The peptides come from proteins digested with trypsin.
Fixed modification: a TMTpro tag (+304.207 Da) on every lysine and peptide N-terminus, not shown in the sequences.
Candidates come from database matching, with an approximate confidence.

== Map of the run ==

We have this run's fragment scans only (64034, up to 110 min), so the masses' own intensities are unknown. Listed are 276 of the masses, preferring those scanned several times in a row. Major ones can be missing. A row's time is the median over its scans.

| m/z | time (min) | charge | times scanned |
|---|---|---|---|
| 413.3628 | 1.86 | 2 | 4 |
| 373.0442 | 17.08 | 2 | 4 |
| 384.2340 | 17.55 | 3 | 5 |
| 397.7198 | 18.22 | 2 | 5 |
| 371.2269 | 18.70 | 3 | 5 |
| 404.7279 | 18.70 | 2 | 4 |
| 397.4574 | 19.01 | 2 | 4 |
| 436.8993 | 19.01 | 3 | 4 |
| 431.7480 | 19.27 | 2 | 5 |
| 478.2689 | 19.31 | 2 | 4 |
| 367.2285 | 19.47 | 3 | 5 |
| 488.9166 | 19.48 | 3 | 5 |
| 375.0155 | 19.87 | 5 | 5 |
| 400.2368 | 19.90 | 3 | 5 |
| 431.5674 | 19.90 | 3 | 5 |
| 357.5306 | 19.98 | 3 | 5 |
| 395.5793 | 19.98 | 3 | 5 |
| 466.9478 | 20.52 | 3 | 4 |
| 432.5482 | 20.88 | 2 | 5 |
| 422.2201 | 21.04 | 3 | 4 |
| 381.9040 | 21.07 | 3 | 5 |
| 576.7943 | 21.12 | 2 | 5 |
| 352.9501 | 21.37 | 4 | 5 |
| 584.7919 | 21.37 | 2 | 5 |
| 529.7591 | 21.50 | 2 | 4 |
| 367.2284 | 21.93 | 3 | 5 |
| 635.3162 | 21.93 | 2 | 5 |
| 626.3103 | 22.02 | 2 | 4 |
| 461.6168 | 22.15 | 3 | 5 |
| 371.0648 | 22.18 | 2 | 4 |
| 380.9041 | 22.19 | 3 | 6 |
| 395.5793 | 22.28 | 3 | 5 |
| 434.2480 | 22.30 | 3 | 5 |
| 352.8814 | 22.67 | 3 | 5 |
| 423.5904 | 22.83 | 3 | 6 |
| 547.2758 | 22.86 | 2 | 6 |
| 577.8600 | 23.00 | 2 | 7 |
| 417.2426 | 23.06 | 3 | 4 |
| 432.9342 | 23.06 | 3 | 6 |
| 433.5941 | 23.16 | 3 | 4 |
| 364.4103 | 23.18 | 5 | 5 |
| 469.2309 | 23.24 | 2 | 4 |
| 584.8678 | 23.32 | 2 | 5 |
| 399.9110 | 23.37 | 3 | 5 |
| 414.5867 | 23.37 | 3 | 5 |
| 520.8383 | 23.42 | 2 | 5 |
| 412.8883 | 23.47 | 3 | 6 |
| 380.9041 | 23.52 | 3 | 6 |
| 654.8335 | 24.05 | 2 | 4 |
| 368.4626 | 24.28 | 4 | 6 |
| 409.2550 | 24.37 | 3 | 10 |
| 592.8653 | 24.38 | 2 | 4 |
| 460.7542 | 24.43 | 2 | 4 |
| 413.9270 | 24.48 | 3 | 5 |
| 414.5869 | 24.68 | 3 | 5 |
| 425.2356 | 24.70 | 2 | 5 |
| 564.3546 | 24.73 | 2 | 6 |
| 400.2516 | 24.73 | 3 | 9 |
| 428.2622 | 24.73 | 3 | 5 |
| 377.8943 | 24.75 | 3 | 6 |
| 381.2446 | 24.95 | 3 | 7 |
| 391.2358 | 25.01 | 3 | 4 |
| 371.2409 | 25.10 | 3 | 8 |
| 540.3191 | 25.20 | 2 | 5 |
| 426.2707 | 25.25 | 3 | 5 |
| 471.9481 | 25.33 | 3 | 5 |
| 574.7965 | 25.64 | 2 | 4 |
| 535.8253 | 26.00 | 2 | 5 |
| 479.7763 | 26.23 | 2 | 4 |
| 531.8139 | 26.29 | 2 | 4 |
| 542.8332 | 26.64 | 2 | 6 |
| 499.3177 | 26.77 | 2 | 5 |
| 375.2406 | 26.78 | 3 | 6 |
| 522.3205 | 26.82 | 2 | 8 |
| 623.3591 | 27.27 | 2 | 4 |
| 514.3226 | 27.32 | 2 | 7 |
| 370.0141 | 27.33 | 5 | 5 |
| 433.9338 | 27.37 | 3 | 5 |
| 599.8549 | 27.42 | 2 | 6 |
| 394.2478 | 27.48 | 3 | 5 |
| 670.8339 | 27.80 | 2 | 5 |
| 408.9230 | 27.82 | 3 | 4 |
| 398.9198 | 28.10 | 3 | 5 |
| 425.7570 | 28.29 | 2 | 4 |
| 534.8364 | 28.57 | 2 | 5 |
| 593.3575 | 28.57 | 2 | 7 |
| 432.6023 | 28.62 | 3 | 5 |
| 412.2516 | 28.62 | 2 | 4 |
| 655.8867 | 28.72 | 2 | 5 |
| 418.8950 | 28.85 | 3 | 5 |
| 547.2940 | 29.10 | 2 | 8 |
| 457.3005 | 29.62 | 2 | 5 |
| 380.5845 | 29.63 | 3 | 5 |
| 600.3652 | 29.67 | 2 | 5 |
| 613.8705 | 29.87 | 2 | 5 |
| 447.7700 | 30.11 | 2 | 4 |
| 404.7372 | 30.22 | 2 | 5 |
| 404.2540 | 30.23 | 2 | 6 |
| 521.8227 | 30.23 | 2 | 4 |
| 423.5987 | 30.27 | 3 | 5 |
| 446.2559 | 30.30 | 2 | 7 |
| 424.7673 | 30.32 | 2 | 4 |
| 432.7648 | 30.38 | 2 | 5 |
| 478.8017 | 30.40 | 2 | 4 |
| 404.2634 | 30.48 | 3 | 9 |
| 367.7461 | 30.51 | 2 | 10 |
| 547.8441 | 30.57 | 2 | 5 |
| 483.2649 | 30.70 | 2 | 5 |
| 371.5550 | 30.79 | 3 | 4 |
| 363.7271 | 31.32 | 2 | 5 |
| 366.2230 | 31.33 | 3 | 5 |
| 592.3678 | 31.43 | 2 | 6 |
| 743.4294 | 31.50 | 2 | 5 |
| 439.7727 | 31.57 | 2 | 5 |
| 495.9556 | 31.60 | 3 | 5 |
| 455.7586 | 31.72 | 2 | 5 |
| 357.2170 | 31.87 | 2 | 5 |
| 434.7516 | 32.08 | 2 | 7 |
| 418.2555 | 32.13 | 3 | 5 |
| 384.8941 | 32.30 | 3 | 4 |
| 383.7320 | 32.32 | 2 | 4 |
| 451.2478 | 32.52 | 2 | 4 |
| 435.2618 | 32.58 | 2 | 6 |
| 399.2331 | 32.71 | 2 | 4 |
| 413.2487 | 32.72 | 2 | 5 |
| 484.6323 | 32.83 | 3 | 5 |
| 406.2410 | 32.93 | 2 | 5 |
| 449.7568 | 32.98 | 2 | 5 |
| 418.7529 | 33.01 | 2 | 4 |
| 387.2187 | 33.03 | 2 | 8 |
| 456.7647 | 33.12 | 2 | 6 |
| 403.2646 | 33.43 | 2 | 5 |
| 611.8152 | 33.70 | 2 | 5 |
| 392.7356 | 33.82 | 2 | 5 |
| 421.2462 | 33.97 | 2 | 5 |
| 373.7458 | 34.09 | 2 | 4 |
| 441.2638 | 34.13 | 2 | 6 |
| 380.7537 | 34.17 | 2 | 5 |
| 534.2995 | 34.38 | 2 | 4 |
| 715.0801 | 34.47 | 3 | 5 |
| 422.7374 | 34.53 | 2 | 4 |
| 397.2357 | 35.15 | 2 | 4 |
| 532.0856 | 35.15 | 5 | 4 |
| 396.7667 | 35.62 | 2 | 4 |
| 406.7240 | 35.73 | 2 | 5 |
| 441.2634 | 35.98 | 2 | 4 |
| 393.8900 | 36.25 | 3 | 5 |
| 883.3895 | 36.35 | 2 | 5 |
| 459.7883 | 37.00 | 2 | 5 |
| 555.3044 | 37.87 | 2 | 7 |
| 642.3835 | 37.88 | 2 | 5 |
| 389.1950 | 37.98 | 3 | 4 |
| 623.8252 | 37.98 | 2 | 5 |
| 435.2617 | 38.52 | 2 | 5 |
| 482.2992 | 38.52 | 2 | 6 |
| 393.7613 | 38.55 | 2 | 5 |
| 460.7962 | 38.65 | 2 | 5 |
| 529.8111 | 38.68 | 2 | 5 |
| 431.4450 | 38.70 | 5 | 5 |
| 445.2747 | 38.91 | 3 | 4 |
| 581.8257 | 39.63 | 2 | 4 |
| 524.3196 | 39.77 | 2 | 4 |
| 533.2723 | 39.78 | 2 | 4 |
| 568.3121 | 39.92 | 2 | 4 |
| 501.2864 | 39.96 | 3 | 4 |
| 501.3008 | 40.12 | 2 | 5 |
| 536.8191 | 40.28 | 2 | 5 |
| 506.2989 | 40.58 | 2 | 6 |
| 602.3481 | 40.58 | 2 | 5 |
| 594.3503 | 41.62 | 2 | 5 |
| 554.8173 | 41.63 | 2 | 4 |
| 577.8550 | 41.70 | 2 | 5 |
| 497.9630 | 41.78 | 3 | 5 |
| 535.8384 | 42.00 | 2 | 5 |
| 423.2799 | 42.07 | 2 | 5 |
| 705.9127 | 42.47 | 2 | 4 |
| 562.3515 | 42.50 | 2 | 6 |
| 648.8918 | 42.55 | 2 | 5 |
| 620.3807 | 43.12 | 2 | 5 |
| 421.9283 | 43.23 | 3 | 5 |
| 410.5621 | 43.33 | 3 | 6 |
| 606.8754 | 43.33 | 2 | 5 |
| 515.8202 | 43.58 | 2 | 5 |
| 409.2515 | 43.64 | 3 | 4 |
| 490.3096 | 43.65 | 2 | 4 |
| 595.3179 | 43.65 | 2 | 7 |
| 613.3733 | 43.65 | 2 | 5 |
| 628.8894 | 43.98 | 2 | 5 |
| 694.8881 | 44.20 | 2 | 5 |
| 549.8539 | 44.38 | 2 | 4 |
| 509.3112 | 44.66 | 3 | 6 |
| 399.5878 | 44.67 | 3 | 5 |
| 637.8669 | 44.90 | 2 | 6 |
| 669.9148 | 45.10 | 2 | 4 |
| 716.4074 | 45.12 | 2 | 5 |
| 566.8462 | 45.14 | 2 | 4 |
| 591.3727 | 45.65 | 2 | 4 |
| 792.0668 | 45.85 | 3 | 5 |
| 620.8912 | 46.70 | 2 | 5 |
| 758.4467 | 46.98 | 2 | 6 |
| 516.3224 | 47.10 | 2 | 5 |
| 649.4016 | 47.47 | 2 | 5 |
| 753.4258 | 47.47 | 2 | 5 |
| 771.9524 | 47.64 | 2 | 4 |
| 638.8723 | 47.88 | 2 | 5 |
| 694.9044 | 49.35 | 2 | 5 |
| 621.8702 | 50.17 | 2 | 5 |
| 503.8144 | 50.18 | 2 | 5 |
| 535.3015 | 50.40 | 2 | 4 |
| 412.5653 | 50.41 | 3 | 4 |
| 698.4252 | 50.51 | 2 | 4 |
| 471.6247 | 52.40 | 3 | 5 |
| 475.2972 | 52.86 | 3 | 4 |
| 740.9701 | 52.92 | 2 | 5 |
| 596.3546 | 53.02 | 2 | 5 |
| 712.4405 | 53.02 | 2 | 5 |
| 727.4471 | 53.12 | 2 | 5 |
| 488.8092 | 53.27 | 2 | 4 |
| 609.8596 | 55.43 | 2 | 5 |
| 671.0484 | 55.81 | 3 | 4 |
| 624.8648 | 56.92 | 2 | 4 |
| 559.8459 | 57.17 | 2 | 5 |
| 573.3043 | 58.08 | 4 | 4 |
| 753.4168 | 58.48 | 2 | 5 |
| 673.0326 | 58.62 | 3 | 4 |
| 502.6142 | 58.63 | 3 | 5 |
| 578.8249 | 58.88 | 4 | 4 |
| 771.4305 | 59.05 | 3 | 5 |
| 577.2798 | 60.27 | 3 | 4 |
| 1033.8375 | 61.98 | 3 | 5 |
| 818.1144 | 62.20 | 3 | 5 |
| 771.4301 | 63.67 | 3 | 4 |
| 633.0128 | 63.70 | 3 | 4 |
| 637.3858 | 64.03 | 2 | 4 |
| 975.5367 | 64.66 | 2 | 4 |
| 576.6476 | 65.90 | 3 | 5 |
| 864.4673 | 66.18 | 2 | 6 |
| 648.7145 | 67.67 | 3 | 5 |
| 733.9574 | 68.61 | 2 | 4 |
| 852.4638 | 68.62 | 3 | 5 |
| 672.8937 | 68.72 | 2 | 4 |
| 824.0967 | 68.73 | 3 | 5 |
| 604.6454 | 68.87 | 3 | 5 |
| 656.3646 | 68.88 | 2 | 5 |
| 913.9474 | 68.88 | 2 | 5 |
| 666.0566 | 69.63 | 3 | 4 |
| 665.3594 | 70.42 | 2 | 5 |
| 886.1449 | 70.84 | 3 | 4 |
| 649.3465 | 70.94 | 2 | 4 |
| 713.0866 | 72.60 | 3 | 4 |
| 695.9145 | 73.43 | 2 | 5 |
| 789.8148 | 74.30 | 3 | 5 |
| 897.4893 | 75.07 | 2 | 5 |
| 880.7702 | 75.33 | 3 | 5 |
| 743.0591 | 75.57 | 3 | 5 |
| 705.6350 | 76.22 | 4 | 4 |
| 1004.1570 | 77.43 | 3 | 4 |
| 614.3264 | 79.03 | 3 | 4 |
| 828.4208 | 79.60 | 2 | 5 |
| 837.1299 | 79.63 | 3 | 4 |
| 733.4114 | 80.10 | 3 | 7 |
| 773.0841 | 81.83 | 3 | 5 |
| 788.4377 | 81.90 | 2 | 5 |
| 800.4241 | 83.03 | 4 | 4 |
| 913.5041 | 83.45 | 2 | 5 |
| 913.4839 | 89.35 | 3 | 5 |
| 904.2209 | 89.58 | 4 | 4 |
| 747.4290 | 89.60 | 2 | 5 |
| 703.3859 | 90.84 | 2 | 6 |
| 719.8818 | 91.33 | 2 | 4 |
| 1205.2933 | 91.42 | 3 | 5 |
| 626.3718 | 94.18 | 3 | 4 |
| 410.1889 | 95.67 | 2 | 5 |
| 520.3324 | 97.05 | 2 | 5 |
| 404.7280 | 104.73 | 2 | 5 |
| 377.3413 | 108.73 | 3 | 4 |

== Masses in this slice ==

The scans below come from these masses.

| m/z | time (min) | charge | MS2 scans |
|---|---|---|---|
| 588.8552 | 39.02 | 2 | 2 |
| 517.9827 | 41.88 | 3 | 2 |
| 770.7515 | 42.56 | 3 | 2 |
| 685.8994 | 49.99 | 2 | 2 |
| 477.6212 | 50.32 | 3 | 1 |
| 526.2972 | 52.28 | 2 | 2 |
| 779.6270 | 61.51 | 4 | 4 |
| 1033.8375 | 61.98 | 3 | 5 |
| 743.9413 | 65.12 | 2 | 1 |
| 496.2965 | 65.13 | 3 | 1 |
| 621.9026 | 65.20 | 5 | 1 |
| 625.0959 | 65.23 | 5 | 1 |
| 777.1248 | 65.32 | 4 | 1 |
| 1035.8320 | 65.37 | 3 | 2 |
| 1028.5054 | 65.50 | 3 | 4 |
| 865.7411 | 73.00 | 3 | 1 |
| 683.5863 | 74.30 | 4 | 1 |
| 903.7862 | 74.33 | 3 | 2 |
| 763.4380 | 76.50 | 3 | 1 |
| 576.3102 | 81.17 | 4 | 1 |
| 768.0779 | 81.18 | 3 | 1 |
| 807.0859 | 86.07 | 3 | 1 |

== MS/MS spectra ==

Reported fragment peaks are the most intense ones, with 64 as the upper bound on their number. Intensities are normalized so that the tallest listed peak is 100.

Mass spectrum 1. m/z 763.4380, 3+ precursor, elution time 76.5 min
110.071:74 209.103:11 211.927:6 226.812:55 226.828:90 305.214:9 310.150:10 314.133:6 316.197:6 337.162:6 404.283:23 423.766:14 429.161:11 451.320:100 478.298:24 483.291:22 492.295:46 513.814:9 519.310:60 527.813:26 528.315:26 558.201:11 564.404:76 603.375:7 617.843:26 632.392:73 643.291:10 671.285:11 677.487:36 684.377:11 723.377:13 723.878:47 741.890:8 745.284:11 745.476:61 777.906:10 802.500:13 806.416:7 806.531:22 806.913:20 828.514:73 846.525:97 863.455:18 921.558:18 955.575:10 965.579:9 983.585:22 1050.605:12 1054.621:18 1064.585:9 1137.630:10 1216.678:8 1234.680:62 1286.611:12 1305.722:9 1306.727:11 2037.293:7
Peak assignments: immonium H (110.071) | int(HA) (209.103) | tag ion (305.214) | int(THA) (310.150) | int(PSE) (314.133) | b1 (404.283) | int(PSED) (429.161) | y1 (451.320) | b6-18(2+) (483.291) | b6(2+) (492.295) | b2 (519.310) | b7(2+) (527.813) | b7(2+) 13C (528.315) | int(PSEDE) (558.201) | y2 (564.404) | y8(2+) (617.843) | b3 (632.392) | int(PSEDEL) (671.285) | y3 (677.487) | b10(2+) (684.377) | b11(2+) (741.890) | b4 (745.476) | b12(2+) (806.416) | y4 (806.531) | b5-18 (828.514) | b5 (846.525) | y5 (921.558) | b6-18 (965.579) | b6 (983.585) | y6 (1050.605) | b7 (1054.621) | y7 (1137.630) | y8-18 (1216.678) | y8 (1234.680) | y9 (1305.722) | y9 13C (1306.727)
Proposed peptide: VDLITHAPSEDELLK
How sure: 0.99

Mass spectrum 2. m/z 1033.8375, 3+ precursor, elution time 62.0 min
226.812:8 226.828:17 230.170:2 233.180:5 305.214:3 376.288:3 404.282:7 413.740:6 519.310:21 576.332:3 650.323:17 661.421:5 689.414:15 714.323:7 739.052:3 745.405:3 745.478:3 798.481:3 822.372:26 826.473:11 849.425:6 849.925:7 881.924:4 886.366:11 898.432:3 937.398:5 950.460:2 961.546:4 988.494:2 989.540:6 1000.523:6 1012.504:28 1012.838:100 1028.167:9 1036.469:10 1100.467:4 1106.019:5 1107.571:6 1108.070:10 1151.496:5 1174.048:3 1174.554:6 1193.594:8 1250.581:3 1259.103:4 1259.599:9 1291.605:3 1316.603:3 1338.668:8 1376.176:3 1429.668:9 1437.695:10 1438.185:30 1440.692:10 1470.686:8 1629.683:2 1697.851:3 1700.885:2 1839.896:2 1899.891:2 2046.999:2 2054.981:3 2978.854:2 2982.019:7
Peak assignments: tag ion (305.214) | a1 (376.288) | b1 (404.282) | b5(2+) (413.740) | b2 (519.310) | b3 (576.332) | y5-64 (650.323) | a4 (661.421) | b4 (689.414) | y5 (714.323) | a5 (798.481) | y7-64 (822.372) | b5 (826.473) | y7 (886.366) | y8-64 (937.398) | a6 (961.546) | b6 (989.540) | b12(2+) (1000.523) | parent-64(3+) (1012.504) | parent-64(3+) 13C (1012.838) | parent-17(3+) (1028.167) | y9-64 (1036.469) | y9 (1100.467) | b14(2+) (1107.571) | b14(2+) 13C (1108.070) | y10-64 (1151.496) | b16(2+) (1193.594) | b9 (1338.668) | y12-64 (1697.851) | y14-64 (1899.891)
Proposed peptide: VDGLHYFSDNKDVDGDQTYM(ox)R
How sure: 0.99

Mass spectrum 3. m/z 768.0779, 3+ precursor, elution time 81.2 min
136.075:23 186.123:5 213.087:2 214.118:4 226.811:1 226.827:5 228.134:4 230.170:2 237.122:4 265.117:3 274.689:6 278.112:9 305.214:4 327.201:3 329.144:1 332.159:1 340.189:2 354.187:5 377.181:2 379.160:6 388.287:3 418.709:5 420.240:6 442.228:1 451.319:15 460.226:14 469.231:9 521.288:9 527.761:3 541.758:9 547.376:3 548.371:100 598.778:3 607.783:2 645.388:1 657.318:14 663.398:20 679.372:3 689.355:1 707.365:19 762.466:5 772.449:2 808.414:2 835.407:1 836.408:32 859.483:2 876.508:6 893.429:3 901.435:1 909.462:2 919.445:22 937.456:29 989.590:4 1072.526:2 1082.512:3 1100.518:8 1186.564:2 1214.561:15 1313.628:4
Peak assignments: immonium Y (136.075) | int(NV-28) (186.123) | int(DP) (213.087) | int(NV) (214.118) | int(LN) (228.134) | int(TY-28) (237.122) | int(TY) (265.117) | y2(2+) (274.689) | int(YN) (278.112) | tag ion (305.214) | int(NVL) (327.201) | int(NVD) (329.144) | int(YNV) (377.181) | int(TYN) (379.160) | b1 (420.240) | int(LNVD) (442.228) | y1 (451.319) | b2 (521.288) | y2 (548.371) | y3-18 (645.388) | y3 (663.398) | a3 (679.372) | b3-18 (689.355) | b3 (707.365) | y4 (762.466) | a4 (808.414) | b4 (836.408) | y5-17 (859.483) | y5 (876.508) | a5 (909.462) | b5-18 (919.445) | b5 (937.456) | y6 (989.590) | a6 (1072.526) | b6-18 (1082.512) | b6 (1100.518) | a7 (1186.564) | b7 (1214.561) | b8 (1313.628)
Proposed peptide: DTWETYNVLNVDPK
How sure: 0.99

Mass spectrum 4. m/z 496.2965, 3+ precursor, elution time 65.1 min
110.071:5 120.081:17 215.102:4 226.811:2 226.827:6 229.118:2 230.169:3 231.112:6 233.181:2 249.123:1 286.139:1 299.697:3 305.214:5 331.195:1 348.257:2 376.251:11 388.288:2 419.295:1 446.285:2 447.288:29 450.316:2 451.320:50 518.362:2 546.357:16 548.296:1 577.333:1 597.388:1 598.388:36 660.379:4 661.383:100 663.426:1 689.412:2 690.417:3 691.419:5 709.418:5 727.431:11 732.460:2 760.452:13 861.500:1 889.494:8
Peak assignments: immonium F (120.081) | int(VD) (215.102) | int(VE) (229.118) | int(AVD) (286.139) | y2(2+) (299.697) | tag ion (305.214) | a1 (348.257) | b1 (376.251) | a2 (419.295) | b2 (447.288) | y1 (451.320) | a3 (518.362) | b3 (546.357) | y2 (598.388) | b4 (661.383) | y3-18 (709.418) | y3 (727.431) | a5 (732.460) | b5 (760.452) | a6 (861.500) | b6 (889.494)
Proposed peptide: AAVDVEFK
How sure: 0.99

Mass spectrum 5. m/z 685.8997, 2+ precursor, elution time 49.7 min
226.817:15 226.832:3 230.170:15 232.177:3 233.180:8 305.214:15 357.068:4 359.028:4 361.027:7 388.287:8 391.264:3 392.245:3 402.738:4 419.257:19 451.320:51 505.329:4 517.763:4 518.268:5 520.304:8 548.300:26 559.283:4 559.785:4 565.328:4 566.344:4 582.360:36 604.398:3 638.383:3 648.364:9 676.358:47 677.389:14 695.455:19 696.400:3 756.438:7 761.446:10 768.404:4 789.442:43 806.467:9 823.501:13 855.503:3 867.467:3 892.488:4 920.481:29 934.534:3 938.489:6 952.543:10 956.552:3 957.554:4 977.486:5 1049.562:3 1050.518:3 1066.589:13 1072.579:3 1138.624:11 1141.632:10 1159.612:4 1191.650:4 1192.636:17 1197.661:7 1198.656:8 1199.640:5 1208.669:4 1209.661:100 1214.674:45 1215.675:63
Peak assignments: none
Proposed peptide: no peptide assigned

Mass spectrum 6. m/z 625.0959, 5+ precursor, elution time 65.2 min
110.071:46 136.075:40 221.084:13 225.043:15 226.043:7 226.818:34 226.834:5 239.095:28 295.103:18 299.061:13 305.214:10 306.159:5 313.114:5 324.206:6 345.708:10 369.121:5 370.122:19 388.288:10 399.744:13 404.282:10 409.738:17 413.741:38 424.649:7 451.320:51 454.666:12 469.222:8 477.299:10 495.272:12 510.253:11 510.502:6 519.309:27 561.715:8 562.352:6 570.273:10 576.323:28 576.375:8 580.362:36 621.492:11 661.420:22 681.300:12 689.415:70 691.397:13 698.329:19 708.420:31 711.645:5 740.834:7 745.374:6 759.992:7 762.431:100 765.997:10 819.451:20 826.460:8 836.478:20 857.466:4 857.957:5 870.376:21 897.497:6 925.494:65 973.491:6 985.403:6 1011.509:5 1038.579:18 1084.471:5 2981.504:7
Against scan 2, this peptide measures about 21.95 Da heavier. Shared peaks include scan 2's b1, b2, b4 and b5(2+).
Peak assignments: immonium H (110.071) | immonium Y (136.075) | tag ion (305.214) | y2 (306.159) | b1 (404.282) | b5(2+) (413.741) | y3 (469.222) | b6(2+) (495.272) | b2 (519.309) | y4 (570.273) | parent-18(5+) (621.492) | a4 (661.420) | y5-17 (681.300) | b4 (689.415) | y5 (698.329) | y15(3+) (711.645) | int(KDVD) (762.431) | y16(3+) (765.997) | y7 (870.376) | y8 (985.403) | y9 (1084.471)
Proposed peptide: VDGLHYFSDNKDVDGDQTYMR and a calcium ion in place of two protons (+37.947 Da), position not fixed by the fragments
How sure: 0.90

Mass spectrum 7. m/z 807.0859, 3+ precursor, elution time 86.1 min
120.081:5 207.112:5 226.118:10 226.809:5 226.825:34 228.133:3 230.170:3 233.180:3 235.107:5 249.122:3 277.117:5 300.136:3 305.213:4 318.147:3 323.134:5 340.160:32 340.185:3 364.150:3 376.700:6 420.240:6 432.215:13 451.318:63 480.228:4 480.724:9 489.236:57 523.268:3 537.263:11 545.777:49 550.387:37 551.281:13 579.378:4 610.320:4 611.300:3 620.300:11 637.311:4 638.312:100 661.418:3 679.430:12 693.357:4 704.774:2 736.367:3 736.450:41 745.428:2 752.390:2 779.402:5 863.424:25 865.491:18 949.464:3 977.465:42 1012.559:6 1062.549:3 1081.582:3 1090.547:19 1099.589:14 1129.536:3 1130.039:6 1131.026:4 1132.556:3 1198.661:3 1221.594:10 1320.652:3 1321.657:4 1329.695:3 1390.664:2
Peak assignments: immonium F (120.081) | int(SF-28) (207.112) | int(PQ) (226.118) | int(NI) (228.133) | int(SF) (235.107) | int(FE-28) (249.122) | int(FE) (277.117) | int(MVS-18) (300.136) | tag ion (305.213) | int(MVS) (318.147) | int(PQN) (340.160) | int(SFE) (364.150) | b1 (420.240) | y1 (451.318) | y2 (550.387) | b2 (551.281) | a3 (610.320) | b3-18 (620.300) | b3 (638.312) | y3-18 (661.418) | y3 (679.430) | y4 (736.450) | b5 (863.424) | y5 (865.491) | a6 (949.464) | b6 (977.465) | y6 (1012.559) | a7 (1062.549) | y7-18 (1081.582) | b7 (1090.547) | y7 (1099.589) | y8 (1198.661) | b8 (1221.594) | b9 (1320.652) | b9 13C (1321.657) | y9 (1329.695) | b10-17 (1390.664)
Proposed peptide: DMSPQNIMVSFEGEVK
How sure: 0.99

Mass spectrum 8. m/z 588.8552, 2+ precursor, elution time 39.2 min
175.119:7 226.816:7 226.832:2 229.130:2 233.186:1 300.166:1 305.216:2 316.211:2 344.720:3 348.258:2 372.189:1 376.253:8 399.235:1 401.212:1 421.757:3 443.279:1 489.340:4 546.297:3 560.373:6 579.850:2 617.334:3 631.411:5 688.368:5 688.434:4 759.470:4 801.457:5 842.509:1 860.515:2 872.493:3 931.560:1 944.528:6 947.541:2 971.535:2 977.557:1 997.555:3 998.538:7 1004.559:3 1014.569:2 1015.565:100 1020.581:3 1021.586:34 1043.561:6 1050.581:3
Peak assignments: y1 (175.119) | y2-17 (229.130) | y3-17 (300.166) | tag ion (305.216) | a1 (348.258) | b1 (376.253) | y4-17 (401.212) | b2 (489.340) | y6 (546.297) | b3 (560.373) | parent-18(2+) (579.850) | y7 (617.334) | b4 (631.411) | y8 (688.368) | b5 (688.434) | b6 (759.470) | y9 (801.457) | b7-18 (842.509) | b7 (860.515) | b8 (931.560)
Proposed peptide: AIAAGATAAR
How sure: 0.99

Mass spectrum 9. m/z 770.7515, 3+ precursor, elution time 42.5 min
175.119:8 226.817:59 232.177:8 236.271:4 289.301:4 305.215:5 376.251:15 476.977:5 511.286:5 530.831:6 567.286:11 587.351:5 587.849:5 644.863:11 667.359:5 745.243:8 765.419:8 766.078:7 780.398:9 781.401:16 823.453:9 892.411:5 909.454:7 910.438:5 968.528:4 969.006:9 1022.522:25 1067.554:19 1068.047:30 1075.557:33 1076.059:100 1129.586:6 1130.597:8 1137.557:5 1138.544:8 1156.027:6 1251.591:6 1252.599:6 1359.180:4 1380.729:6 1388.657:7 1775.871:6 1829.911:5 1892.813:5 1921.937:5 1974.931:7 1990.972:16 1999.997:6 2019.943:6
Peak assignments: y1 (175.119) | tag ion (305.215) | b1 (376.251) | y5 (567.286) | b6(2+) (587.351) | b6(2+) 13C (587.849) | b7(2+) (644.863) | y7 (780.398) | y8-17 (892.411) | y8 (909.454) | y9 (1022.522) | y10 (1137.557) | y11 (1251.591) | y11 13C (1252.599) | y12 (1388.657)
Proposed peptide: AGGKHNDLENVGYTAR
How sure: 0.99

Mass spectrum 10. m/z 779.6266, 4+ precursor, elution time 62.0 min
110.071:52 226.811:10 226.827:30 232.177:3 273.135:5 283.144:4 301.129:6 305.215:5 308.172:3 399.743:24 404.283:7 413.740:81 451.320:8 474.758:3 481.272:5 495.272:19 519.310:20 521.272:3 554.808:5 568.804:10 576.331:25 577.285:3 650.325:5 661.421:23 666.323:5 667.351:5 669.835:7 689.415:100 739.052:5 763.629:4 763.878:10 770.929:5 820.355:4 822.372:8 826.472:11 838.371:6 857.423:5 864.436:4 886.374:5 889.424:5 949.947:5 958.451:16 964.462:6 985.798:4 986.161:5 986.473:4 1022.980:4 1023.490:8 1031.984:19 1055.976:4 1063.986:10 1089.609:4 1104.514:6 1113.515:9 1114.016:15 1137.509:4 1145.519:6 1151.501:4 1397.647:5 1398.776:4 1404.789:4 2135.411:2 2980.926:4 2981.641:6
Peak assignments: immonium H (110.071) | int(HY-28) (273.135) | int(HY) (301.129) | tag ion (305.215) | int(GLH) (308.172) | b1 (404.283) | b5(2+) (413.740) | b6(2+) (495.272) | b2 (519.310) | b7(2+) (568.804) | b3 (576.331) | a4 (661.421) | b12(3+) (667.351) | b9(2+) (669.835) | b4 (689.415) | b5 (826.472) | y12(2+) (889.424) | y15(2+) (1063.986) | y16(2+) (1145.519)
Proposed peptide: VDGLHYFSDNKDVDGDQTYM(diox)R
How sure: 0.35

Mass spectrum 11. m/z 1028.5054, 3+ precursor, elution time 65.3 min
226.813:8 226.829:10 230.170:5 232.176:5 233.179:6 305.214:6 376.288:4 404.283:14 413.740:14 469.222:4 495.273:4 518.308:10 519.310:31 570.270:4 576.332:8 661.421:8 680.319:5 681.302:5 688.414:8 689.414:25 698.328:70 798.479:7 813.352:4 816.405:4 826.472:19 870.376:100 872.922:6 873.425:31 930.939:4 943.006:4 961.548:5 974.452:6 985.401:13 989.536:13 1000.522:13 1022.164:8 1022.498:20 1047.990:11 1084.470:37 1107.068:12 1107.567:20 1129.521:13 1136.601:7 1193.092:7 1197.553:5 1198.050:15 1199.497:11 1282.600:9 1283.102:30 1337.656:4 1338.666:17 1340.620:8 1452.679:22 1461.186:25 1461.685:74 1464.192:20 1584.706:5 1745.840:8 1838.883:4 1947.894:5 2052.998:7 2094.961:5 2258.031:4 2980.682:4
Against scan 2, this peptide measures about 16.00 Da lighter. Recurring here: that scan's b3, b4, b5, b5(2+), b6, b9, b12(2+) and b14(2+). Shifted by that mass: that scan's y5 to 698.328, y7 to 870.376, y9 to 1084.470.
Peak assignments: tag ion (305.214) | a1 (376.288) | b1 (404.283) | b5(2+) (413.740) | y3 (469.222) | b6(2+) (495.273) | b2 (519.310) | y4 (570.270) | b3 (576.332) | a4 (661.421) | y5-18 (680.319) | y5-17 (681.302) | b4 (689.414) | y5 (698.328) | a5 (798.479) | y6 (813.352) | y11(2+) (816.405) | b5 (826.472) | y7 (870.376) | y12(2+) (873.425) | y13(2+) (930.939) | b11(2+) (943.006) | a6 (961.548) | y14(2+) (974.452) | y8 (985.401) | b6 (989.536) | b12(2+) (1000.522) | parent-18(3+) (1022.498) | y15(2+) (1047.990) | y9 (1084.470) | b14(2+) (1107.567) | y16(2+) (1129.521) | b7 (1136.601) | y17(2+) (1198.050) | y10 (1199.497) | y19(2+) (1283.102) | b9 (1338.666) | y20(2+) (1340.620) | y12 (1745.840) | y14 (1947.894) | y15 (2094.961) | y16 (2258.031)
Proposed peptide: VDGLHYFSDNKDVDGDQTYMR
How sure: 0.99

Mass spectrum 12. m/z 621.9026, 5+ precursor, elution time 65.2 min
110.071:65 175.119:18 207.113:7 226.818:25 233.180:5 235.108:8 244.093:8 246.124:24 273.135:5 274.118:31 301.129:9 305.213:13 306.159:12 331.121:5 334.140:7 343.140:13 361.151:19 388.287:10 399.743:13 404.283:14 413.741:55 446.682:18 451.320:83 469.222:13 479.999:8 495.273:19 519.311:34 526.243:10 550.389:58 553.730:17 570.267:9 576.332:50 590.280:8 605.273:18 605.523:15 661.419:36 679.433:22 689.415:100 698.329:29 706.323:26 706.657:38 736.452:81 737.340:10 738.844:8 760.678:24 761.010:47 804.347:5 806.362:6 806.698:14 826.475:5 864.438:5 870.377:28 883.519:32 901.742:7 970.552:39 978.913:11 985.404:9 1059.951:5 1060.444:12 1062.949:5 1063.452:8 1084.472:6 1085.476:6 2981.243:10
Compared with scan 11, the neutral mass is about 21.98 Da heavier. The peaks in common include scan 11's b5(2+), b6(2+), y3, y4, y5, y7, y8 and y9.
Peak assignments: immonium H (110.071) | y1 (175.119) | tag ion (305.213) | y2 (306.159) | b1 (404.283) | b5(2+) (413.741) | y3 (469.222) | b6(2+) (495.273) | b2 (519.311) | y4 (570.267) | b3 (576.332) | a4 (661.419) | b4 (689.415) | y5 (698.329) | y15(3+) (706.323) | y15(3+) 13C (706.657) | y16(3+) (760.678) | y16(3+) 13C (761.010) | y17(3+) (806.362) | y17(3+) 13C (806.698) | b5 (826.475) | y7 (870.377) | y8 (985.404) | y9 (1084.472) | y9 13C (1085.476)
Proposed peptide: VDGLHYFSDNKDVDGDQTYMR + a sodium ion in place of a proton (+21.982 Da) (site open)
How sure: 0.90

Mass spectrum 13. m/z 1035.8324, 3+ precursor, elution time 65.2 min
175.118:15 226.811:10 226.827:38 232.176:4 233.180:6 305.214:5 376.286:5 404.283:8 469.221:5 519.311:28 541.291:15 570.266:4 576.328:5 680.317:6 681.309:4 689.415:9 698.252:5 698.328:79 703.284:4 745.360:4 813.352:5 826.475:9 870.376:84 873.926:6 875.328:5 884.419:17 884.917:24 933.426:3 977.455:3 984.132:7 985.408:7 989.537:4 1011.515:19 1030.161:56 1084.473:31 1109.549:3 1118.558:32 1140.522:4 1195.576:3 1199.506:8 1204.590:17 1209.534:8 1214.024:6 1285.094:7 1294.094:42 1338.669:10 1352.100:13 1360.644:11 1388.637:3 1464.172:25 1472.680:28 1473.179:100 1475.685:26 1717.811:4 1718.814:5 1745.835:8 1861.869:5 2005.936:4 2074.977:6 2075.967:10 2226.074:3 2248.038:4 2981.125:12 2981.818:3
Same neutral mass as scan 12, at another charge and at about the same time. Shared peaks include that scan's b5, y1, y3, y4, y5, y7, y8 and y9.
Peak assignments: y1 (175.118) | tag ion (305.214) | a1 (376.286) | b1 (404.283) | y3 (469.221) | b2 (519.311) | y4 (570.266) | b3 (576.328) | y5-18 (680.317) | y5-17 (681.309) | b4 (689.415) | y5 (698.328) | y6 (813.352) | b5 (826.475) | y7 (870.376) | y13-17(2+) (933.426) | y8 (985.408) | b6 (989.537) | b12(2+) (1011.515) | parent-17(3+) (1030.161) | y9 (1084.473) | b14-18(2+) (1109.549) | b14(2+) (1118.558) | y16(2+) (1140.522) | b16-18(2+) (1195.576) | y10 (1199.506) | b16(2+) (1204.590) | y19-18(2+) (1285.094) | y19(2+) (1294.094) | b9 (1360.644) | y12 (1745.835)
Proposed peptide: VDGLHYFSDNKDVDGDQTYMR and a sodium ion in place of a proton (+21.982 Da), position not fixed by the fragments
How sure: 0.90

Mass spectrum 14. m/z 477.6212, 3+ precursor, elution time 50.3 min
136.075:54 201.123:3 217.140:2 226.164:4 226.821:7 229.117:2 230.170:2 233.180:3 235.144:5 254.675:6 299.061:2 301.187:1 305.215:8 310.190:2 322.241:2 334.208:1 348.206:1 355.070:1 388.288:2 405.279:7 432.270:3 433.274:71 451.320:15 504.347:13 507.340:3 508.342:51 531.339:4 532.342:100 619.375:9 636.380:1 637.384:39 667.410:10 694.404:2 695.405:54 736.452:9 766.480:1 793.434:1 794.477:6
Peak assignments: immonium Y (136.075) | int(VE-28) (201.123) | y1(2+) (226.164) | int(VE) (229.117) | y2(2+) (254.675) | tag ion (305.215) | y3-18(2+) (310.190) | a1 (405.279) | b1 (433.274) | y1 (451.320) | a2 (504.347) | y2 (508.342) | b2 (532.342) | y3-18 (619.375) | y3 (637.384) | a3 (667.410) | b3 (695.405) | y4 (736.452) | a4 (766.480) | b4 (794.477)
Proposed peptide: QVYVEGK
How sure: 0.99

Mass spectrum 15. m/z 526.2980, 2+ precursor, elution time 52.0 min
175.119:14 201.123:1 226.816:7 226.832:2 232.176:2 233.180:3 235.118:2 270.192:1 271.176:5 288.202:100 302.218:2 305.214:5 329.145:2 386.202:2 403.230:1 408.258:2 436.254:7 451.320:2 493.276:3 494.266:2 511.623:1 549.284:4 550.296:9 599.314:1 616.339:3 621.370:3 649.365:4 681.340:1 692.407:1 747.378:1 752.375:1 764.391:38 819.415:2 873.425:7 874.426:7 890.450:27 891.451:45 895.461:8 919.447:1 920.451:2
Peak assignments: y1 (175.119) | y2-18 (270.192) | y2-17 (271.176) | y2 (288.202) | tag ion (305.214) | int(GGVD) (329.145) | y3-17 (386.202) | y3 (403.230) | a1 (408.258) | b1 (436.254) | b2 (493.276) | b3 (550.296) | y6-17 (599.314) | y6 (616.339) | a4 (621.370) | b4 (649.365) | b5 (764.391)
Proposed peptide: MGGVDLR
How sure: 0.99

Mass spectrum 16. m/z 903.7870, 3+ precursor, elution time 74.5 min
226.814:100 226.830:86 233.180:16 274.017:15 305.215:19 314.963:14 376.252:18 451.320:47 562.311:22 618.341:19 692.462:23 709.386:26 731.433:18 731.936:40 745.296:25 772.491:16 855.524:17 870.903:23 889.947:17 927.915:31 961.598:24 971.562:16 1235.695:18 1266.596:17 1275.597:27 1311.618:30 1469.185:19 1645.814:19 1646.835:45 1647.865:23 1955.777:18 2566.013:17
Peak assignments: tag ion (305.215) | b1 (376.252) | y1 (451.320) | b3 (562.311) | y7(2+) (618.341) | y3 (692.462) | b4 (709.386) | y4 (855.524) | b13(2+) (927.915) | b9 (1311.618)
Proposed peptide: AADFWSAEEYHQDYLQK
How sure: 0.99

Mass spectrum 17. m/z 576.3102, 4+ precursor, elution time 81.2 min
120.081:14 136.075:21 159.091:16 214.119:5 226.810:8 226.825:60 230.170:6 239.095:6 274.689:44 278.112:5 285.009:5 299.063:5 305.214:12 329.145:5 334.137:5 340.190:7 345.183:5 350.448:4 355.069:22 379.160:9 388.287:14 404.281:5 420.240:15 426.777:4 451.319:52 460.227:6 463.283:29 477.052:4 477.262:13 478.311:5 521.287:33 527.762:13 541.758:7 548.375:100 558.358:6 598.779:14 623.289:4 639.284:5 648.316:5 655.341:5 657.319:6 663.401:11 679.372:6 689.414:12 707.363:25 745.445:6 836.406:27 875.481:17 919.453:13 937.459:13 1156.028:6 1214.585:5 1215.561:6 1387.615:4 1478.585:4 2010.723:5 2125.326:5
Same neutral mass as scan 3, in a different charge state and at about the same time. Recurring here: that scan's b3, b4, b5, b7, y1, y2, y2(2+) and y3.
Peak assignments: immonium Y (136.075) | immonium W (159.091) | int(NV) (214.119) | y2(2+) (274.689) | int(YN) (278.112) | tag ion (305.214) | int(NVD) (329.145) | int(TYN) (379.160) | b1 (420.240) | y1 (451.319) | b2 (521.287) | y2 (548.375) | y3 (663.401) | a3 (679.372) | b3 (707.363) | y4-17 (745.445) | b4 (836.406) | b5-18 (919.453) | b5 (937.459) | b7 (1214.585)
Proposed peptide: DTWETYNVLNVDPK
How sure: 0.99

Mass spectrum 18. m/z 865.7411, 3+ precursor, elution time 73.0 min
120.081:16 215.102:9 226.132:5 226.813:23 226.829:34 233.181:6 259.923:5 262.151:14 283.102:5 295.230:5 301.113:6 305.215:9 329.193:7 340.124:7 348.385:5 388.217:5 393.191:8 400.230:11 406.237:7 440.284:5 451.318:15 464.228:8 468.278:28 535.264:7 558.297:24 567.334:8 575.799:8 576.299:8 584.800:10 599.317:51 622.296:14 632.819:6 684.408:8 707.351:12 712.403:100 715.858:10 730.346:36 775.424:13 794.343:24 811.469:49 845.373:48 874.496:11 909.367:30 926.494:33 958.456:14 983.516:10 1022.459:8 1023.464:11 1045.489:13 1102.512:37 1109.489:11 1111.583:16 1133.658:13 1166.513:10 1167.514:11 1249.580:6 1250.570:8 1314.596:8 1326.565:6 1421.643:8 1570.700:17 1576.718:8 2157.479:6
Peak assignments: immonium F (120.081) | int(VD) (215.102) | int(DGQ) (301.113) | tag ion (305.215) | y3-64 (329.193) | y3 (393.191) | y4-64 (400.230) | a1 (440.284) | y4 (464.228) | b1 (468.278) | y5 (535.264) | y6-64 (558.297) | b2 (599.317) | y6 (622.296) | a3 (684.408) | b3 (712.403) | y8-64 (730.346) | y8 (794.343) | b4 (811.469) | y9-64 (845.373) | y9 (909.367) | b5 (926.494) | y10-64 (958.456) | b6 (983.516) | y10 (1022.459) | y11-64 (1045.489) | y12-64 (1102.512) | y11 (1109.489) | b7 (1111.583) | y12 (1166.513) | y12 13C (1167.514) | y13-64 (1249.580)
Proposed peptide: YMLVDGQGNFGSIDGDSAAAM(ox)R
How sure: 0.99

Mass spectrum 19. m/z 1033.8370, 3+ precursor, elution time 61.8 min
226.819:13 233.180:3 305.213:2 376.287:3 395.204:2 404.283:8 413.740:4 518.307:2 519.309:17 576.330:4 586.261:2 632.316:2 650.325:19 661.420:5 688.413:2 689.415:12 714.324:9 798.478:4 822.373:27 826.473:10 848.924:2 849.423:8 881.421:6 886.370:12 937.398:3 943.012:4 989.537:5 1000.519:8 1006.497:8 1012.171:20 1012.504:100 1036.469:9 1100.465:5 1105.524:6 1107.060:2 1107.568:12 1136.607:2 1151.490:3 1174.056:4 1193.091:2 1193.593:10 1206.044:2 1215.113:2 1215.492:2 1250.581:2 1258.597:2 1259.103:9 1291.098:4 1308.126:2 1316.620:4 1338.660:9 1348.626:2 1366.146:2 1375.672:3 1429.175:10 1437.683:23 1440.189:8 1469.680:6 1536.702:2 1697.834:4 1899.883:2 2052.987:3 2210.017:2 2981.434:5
The same precursor as scan 2 and at about the same time. Shared peaks include that scan's b6, b9, b12(2+), b14(2+), b16(2+), y5, y7 and y9.
Peak assignments: tag ion (305.213) | a1 (376.287) | b1 (404.283) | b5(2+) (413.740) | b2 (519.309) | b3 (576.330) | y4 (586.261) | y5-64 (650.325) | a4 (661.420) | b4 (689.415) | y5 (714.324) | a5 (798.478) | y7-64 (822.373) | b5 (826.473) | y12-64(2+) (849.423) | y12(2+) (881.421) | y7 (886.370) | y8-64 (937.398) | b11(2+) (943.012) | b6 (989.537) | b12(2+) (1000.519) | parent-64(3+) (1012.504) | y9-64 (1036.469) | y9 (1100.465) | b14(2+) (1107.568) | b7 (1136.607) | y10-64 (1151.490) | b16(2+) (1193.593) | y17(2+) (1206.044) | y10 (1215.492) | y19-64(2+) (1259.103) | y19(2+) (1291.098) | b9 (1338.660) | y12-64 (1697.834) | y16-64 (2210.017)
Proposed peptide: VDGLHYFSDNKDVDGDQTYM(ox)R
How sure: 0.99

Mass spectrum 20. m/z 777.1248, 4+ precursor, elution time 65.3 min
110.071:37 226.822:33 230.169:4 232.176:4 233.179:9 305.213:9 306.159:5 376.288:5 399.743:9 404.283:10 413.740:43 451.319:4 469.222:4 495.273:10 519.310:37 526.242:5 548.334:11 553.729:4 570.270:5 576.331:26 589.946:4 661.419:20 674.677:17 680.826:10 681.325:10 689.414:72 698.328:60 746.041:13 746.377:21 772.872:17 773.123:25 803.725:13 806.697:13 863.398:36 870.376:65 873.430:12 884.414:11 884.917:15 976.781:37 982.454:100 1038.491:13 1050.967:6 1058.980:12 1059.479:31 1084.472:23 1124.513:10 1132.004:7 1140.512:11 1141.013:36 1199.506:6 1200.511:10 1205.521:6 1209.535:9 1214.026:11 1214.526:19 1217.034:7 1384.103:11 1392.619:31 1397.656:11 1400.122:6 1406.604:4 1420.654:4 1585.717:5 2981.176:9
The same neutral mass as scan 13, at another charge and at about the same time. Recurring here: scan 13's b4, y3, y4, y5, y7, y9, y10 and y16(2+).
Peak assignments: immonium H (110.071) | tag ion (305.213) | y2 (306.159) | a1 (376.288) | b1 (404.283) | b5(2+) (413.740) | y3 (469.222) | b6(2+) (495.273) | b2 (519.310) | a3 (548.334) | y4 (570.270) | b3 (576.331) | a4 (661.419) | b12(3+) (674.677) | b9(2+) (680.826) | b9(2+) 13C (681.325) | b4 (689.414) | y5 (698.328) | b14(3+) (746.041) | b14(3+) 13C (746.377) | parent-17(4+) (772.872) | parent-17(4+) 13C (773.123) | y7 (870.376) | y12(2+) (873.430) | y15(2+) (1058.980) | y9 (1084.472) | y16-17(2+) (1132.004) | y16(2+) (1140.512) | y10 (1199.506)
Proposed peptide: VDGLHYFSDNKDVDGDQTYMR + a sodium ion in place of a proton (+21.982 Da) (site open)
How sure: 0.90

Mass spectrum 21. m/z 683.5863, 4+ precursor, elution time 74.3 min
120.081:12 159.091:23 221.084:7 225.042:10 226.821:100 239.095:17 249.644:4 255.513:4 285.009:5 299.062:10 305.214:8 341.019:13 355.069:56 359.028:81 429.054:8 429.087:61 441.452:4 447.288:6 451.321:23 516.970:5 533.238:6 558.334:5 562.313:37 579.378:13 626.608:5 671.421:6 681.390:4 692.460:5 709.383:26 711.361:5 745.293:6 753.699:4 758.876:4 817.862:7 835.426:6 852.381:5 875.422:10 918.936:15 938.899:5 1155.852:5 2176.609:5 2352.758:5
Against scan 16, this peptide measures about 21.98 Da heavier. Shared peaks include scan 16's b3, b4, y1 and y3. Moved by the same mass, divided by the ion's charge: that scan's b13(2+) to 938.899.
Peak assignments: immonium F (120.081) | immonium W (159.091) | tag ion (305.214) | b2 (447.288) | y1 (451.321) | b3 (562.313) | y2 (579.378) | a4 (681.390) | y3 (692.460) | b4 (709.383) | y11(2+) (875.422) | y12(2+) (918.936) | b13(2+) (938.899)
Proposed peptide: AADFWSAEEYHQDYLQK + a sodium ion in place of a proton (+21.982 Da) (site open)
How sure: 0.90

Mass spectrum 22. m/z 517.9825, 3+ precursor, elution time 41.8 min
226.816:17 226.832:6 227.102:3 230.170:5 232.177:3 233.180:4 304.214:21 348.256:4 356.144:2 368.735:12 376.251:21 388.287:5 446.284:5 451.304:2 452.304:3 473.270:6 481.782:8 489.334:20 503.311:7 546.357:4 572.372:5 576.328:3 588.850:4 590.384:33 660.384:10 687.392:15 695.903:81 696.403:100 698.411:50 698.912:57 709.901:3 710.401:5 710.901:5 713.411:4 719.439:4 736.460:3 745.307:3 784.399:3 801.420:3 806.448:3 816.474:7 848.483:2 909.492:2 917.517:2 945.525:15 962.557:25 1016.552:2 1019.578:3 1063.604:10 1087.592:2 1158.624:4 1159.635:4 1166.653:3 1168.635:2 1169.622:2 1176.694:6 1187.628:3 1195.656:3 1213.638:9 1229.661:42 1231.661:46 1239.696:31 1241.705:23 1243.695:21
Peak assignments: y2(2+) (304.214) | a1 (348.256) | int(PEE) (356.144) | y3(2+) (368.735) | b1 (376.251) | y5-17(2+) (473.270) | y5(2+) (481.782) | b2 (489.334) | b3-18 (572.372) | y7(2+) (588.850) | b3 (590.384) | y3-17 (719.439) | y3 (736.460) | b5 (816.474) | y4-17 (848.483) | b6 (945.525) | y5 (962.557) | y6 (1063.604) | y7 (1176.694)
Proposed peptide: ALTPEEKR
How sure: 0.99

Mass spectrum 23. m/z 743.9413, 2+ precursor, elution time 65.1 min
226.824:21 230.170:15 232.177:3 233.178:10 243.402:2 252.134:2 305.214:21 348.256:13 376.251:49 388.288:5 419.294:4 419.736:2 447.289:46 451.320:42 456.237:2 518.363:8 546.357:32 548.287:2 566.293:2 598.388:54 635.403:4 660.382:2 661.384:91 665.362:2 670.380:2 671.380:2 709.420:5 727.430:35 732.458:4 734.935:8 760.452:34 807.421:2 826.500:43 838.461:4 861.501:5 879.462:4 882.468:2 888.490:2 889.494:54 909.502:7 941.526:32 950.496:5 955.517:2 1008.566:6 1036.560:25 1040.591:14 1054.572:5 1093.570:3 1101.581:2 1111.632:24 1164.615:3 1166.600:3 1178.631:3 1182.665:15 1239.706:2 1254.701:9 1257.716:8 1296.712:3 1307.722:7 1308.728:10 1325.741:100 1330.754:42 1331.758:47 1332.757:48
Same neutral mass as scan 4, in a different charge state and at about the same time. The peaks in common include scan 4's b2, b3, b4, b5, b6, y1, y2 and y3.
Peak assignments: tag ion (305.214) | a1 (348.256) | b1 (376.251) | a2 (419.294) | b2 (447.289) | y1 (451.320) | a3 (518.363) | b3 (546.357) | y2 (598.388) | b4 (661.384) | y3-18 (709.420) | y3 (727.430) | a5 (732.458) | parent-18(2+) (734.935) | b5 (760.452) | y4 (826.500) | a6 (861.501) | b6 (889.494) | y5 (941.526) | a7 (1008.566) | b7 (1036.560) | y6 (1040.591) | y7 (1111.632)
Proposed peptide: AAVDVEFK
How sure: 0.99

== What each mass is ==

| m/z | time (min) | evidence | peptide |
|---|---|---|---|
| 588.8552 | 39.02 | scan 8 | AIAAGATAAR |
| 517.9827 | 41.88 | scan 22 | ALTPEEKR |
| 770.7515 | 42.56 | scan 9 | AGGKHNDLENVGYTAR |
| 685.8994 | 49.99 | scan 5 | not assigned |
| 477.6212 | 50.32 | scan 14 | QVYVEGK |
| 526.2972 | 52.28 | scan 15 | MGGVDLR |
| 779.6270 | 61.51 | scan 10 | VDGLHYFSDNKDVDGDQTYM(diox)R (only a guess) |
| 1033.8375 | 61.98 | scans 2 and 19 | VDGLHYFSDNKDVDGDQTYM(ox)R |
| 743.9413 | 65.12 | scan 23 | AAVDVEFK |
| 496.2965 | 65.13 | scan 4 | AAVDVEFK |
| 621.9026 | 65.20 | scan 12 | VDGLHYFSDNKDVDGDQTYMR plus a sodium ion in place of a proton (+21.982 Da), site not determined |
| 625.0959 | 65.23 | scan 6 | VDGLHYFSDNKDVDGDQTYMR with a calcium ion in place of two protons (+37.947 Da); the site is not settled |
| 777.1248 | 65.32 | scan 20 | VDGLHYFSDNKDVDGDQTYMR + a sodium ion in place of a proton (+21.982 Da) (site open) |
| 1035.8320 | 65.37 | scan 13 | VDGLHYFSDNKDVDGDQTYMR and a sodium ion in place of a proton (+21.982 Da), position not fixed by the fragments |
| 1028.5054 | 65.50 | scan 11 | VDGLHYFSDNKDVDGDQTYMR |
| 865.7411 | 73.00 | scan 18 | YMLVDGQGNFGSIDGDSAAAM(ox)R |
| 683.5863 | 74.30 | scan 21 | AADFWSAEEYHQDYLQK with a sodium ion in place of a proton (+21.982 Da); the site is not settled |
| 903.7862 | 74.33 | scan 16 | AADFWSAEEYHQDYLQK |
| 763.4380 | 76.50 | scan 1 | VDLITHAPSEDELLK |
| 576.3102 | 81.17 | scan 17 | DTWETYNVLNVDPK |
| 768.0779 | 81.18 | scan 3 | DTWETYNVLNVDPK |
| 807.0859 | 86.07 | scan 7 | DMSPQNIMVSFEGEVK |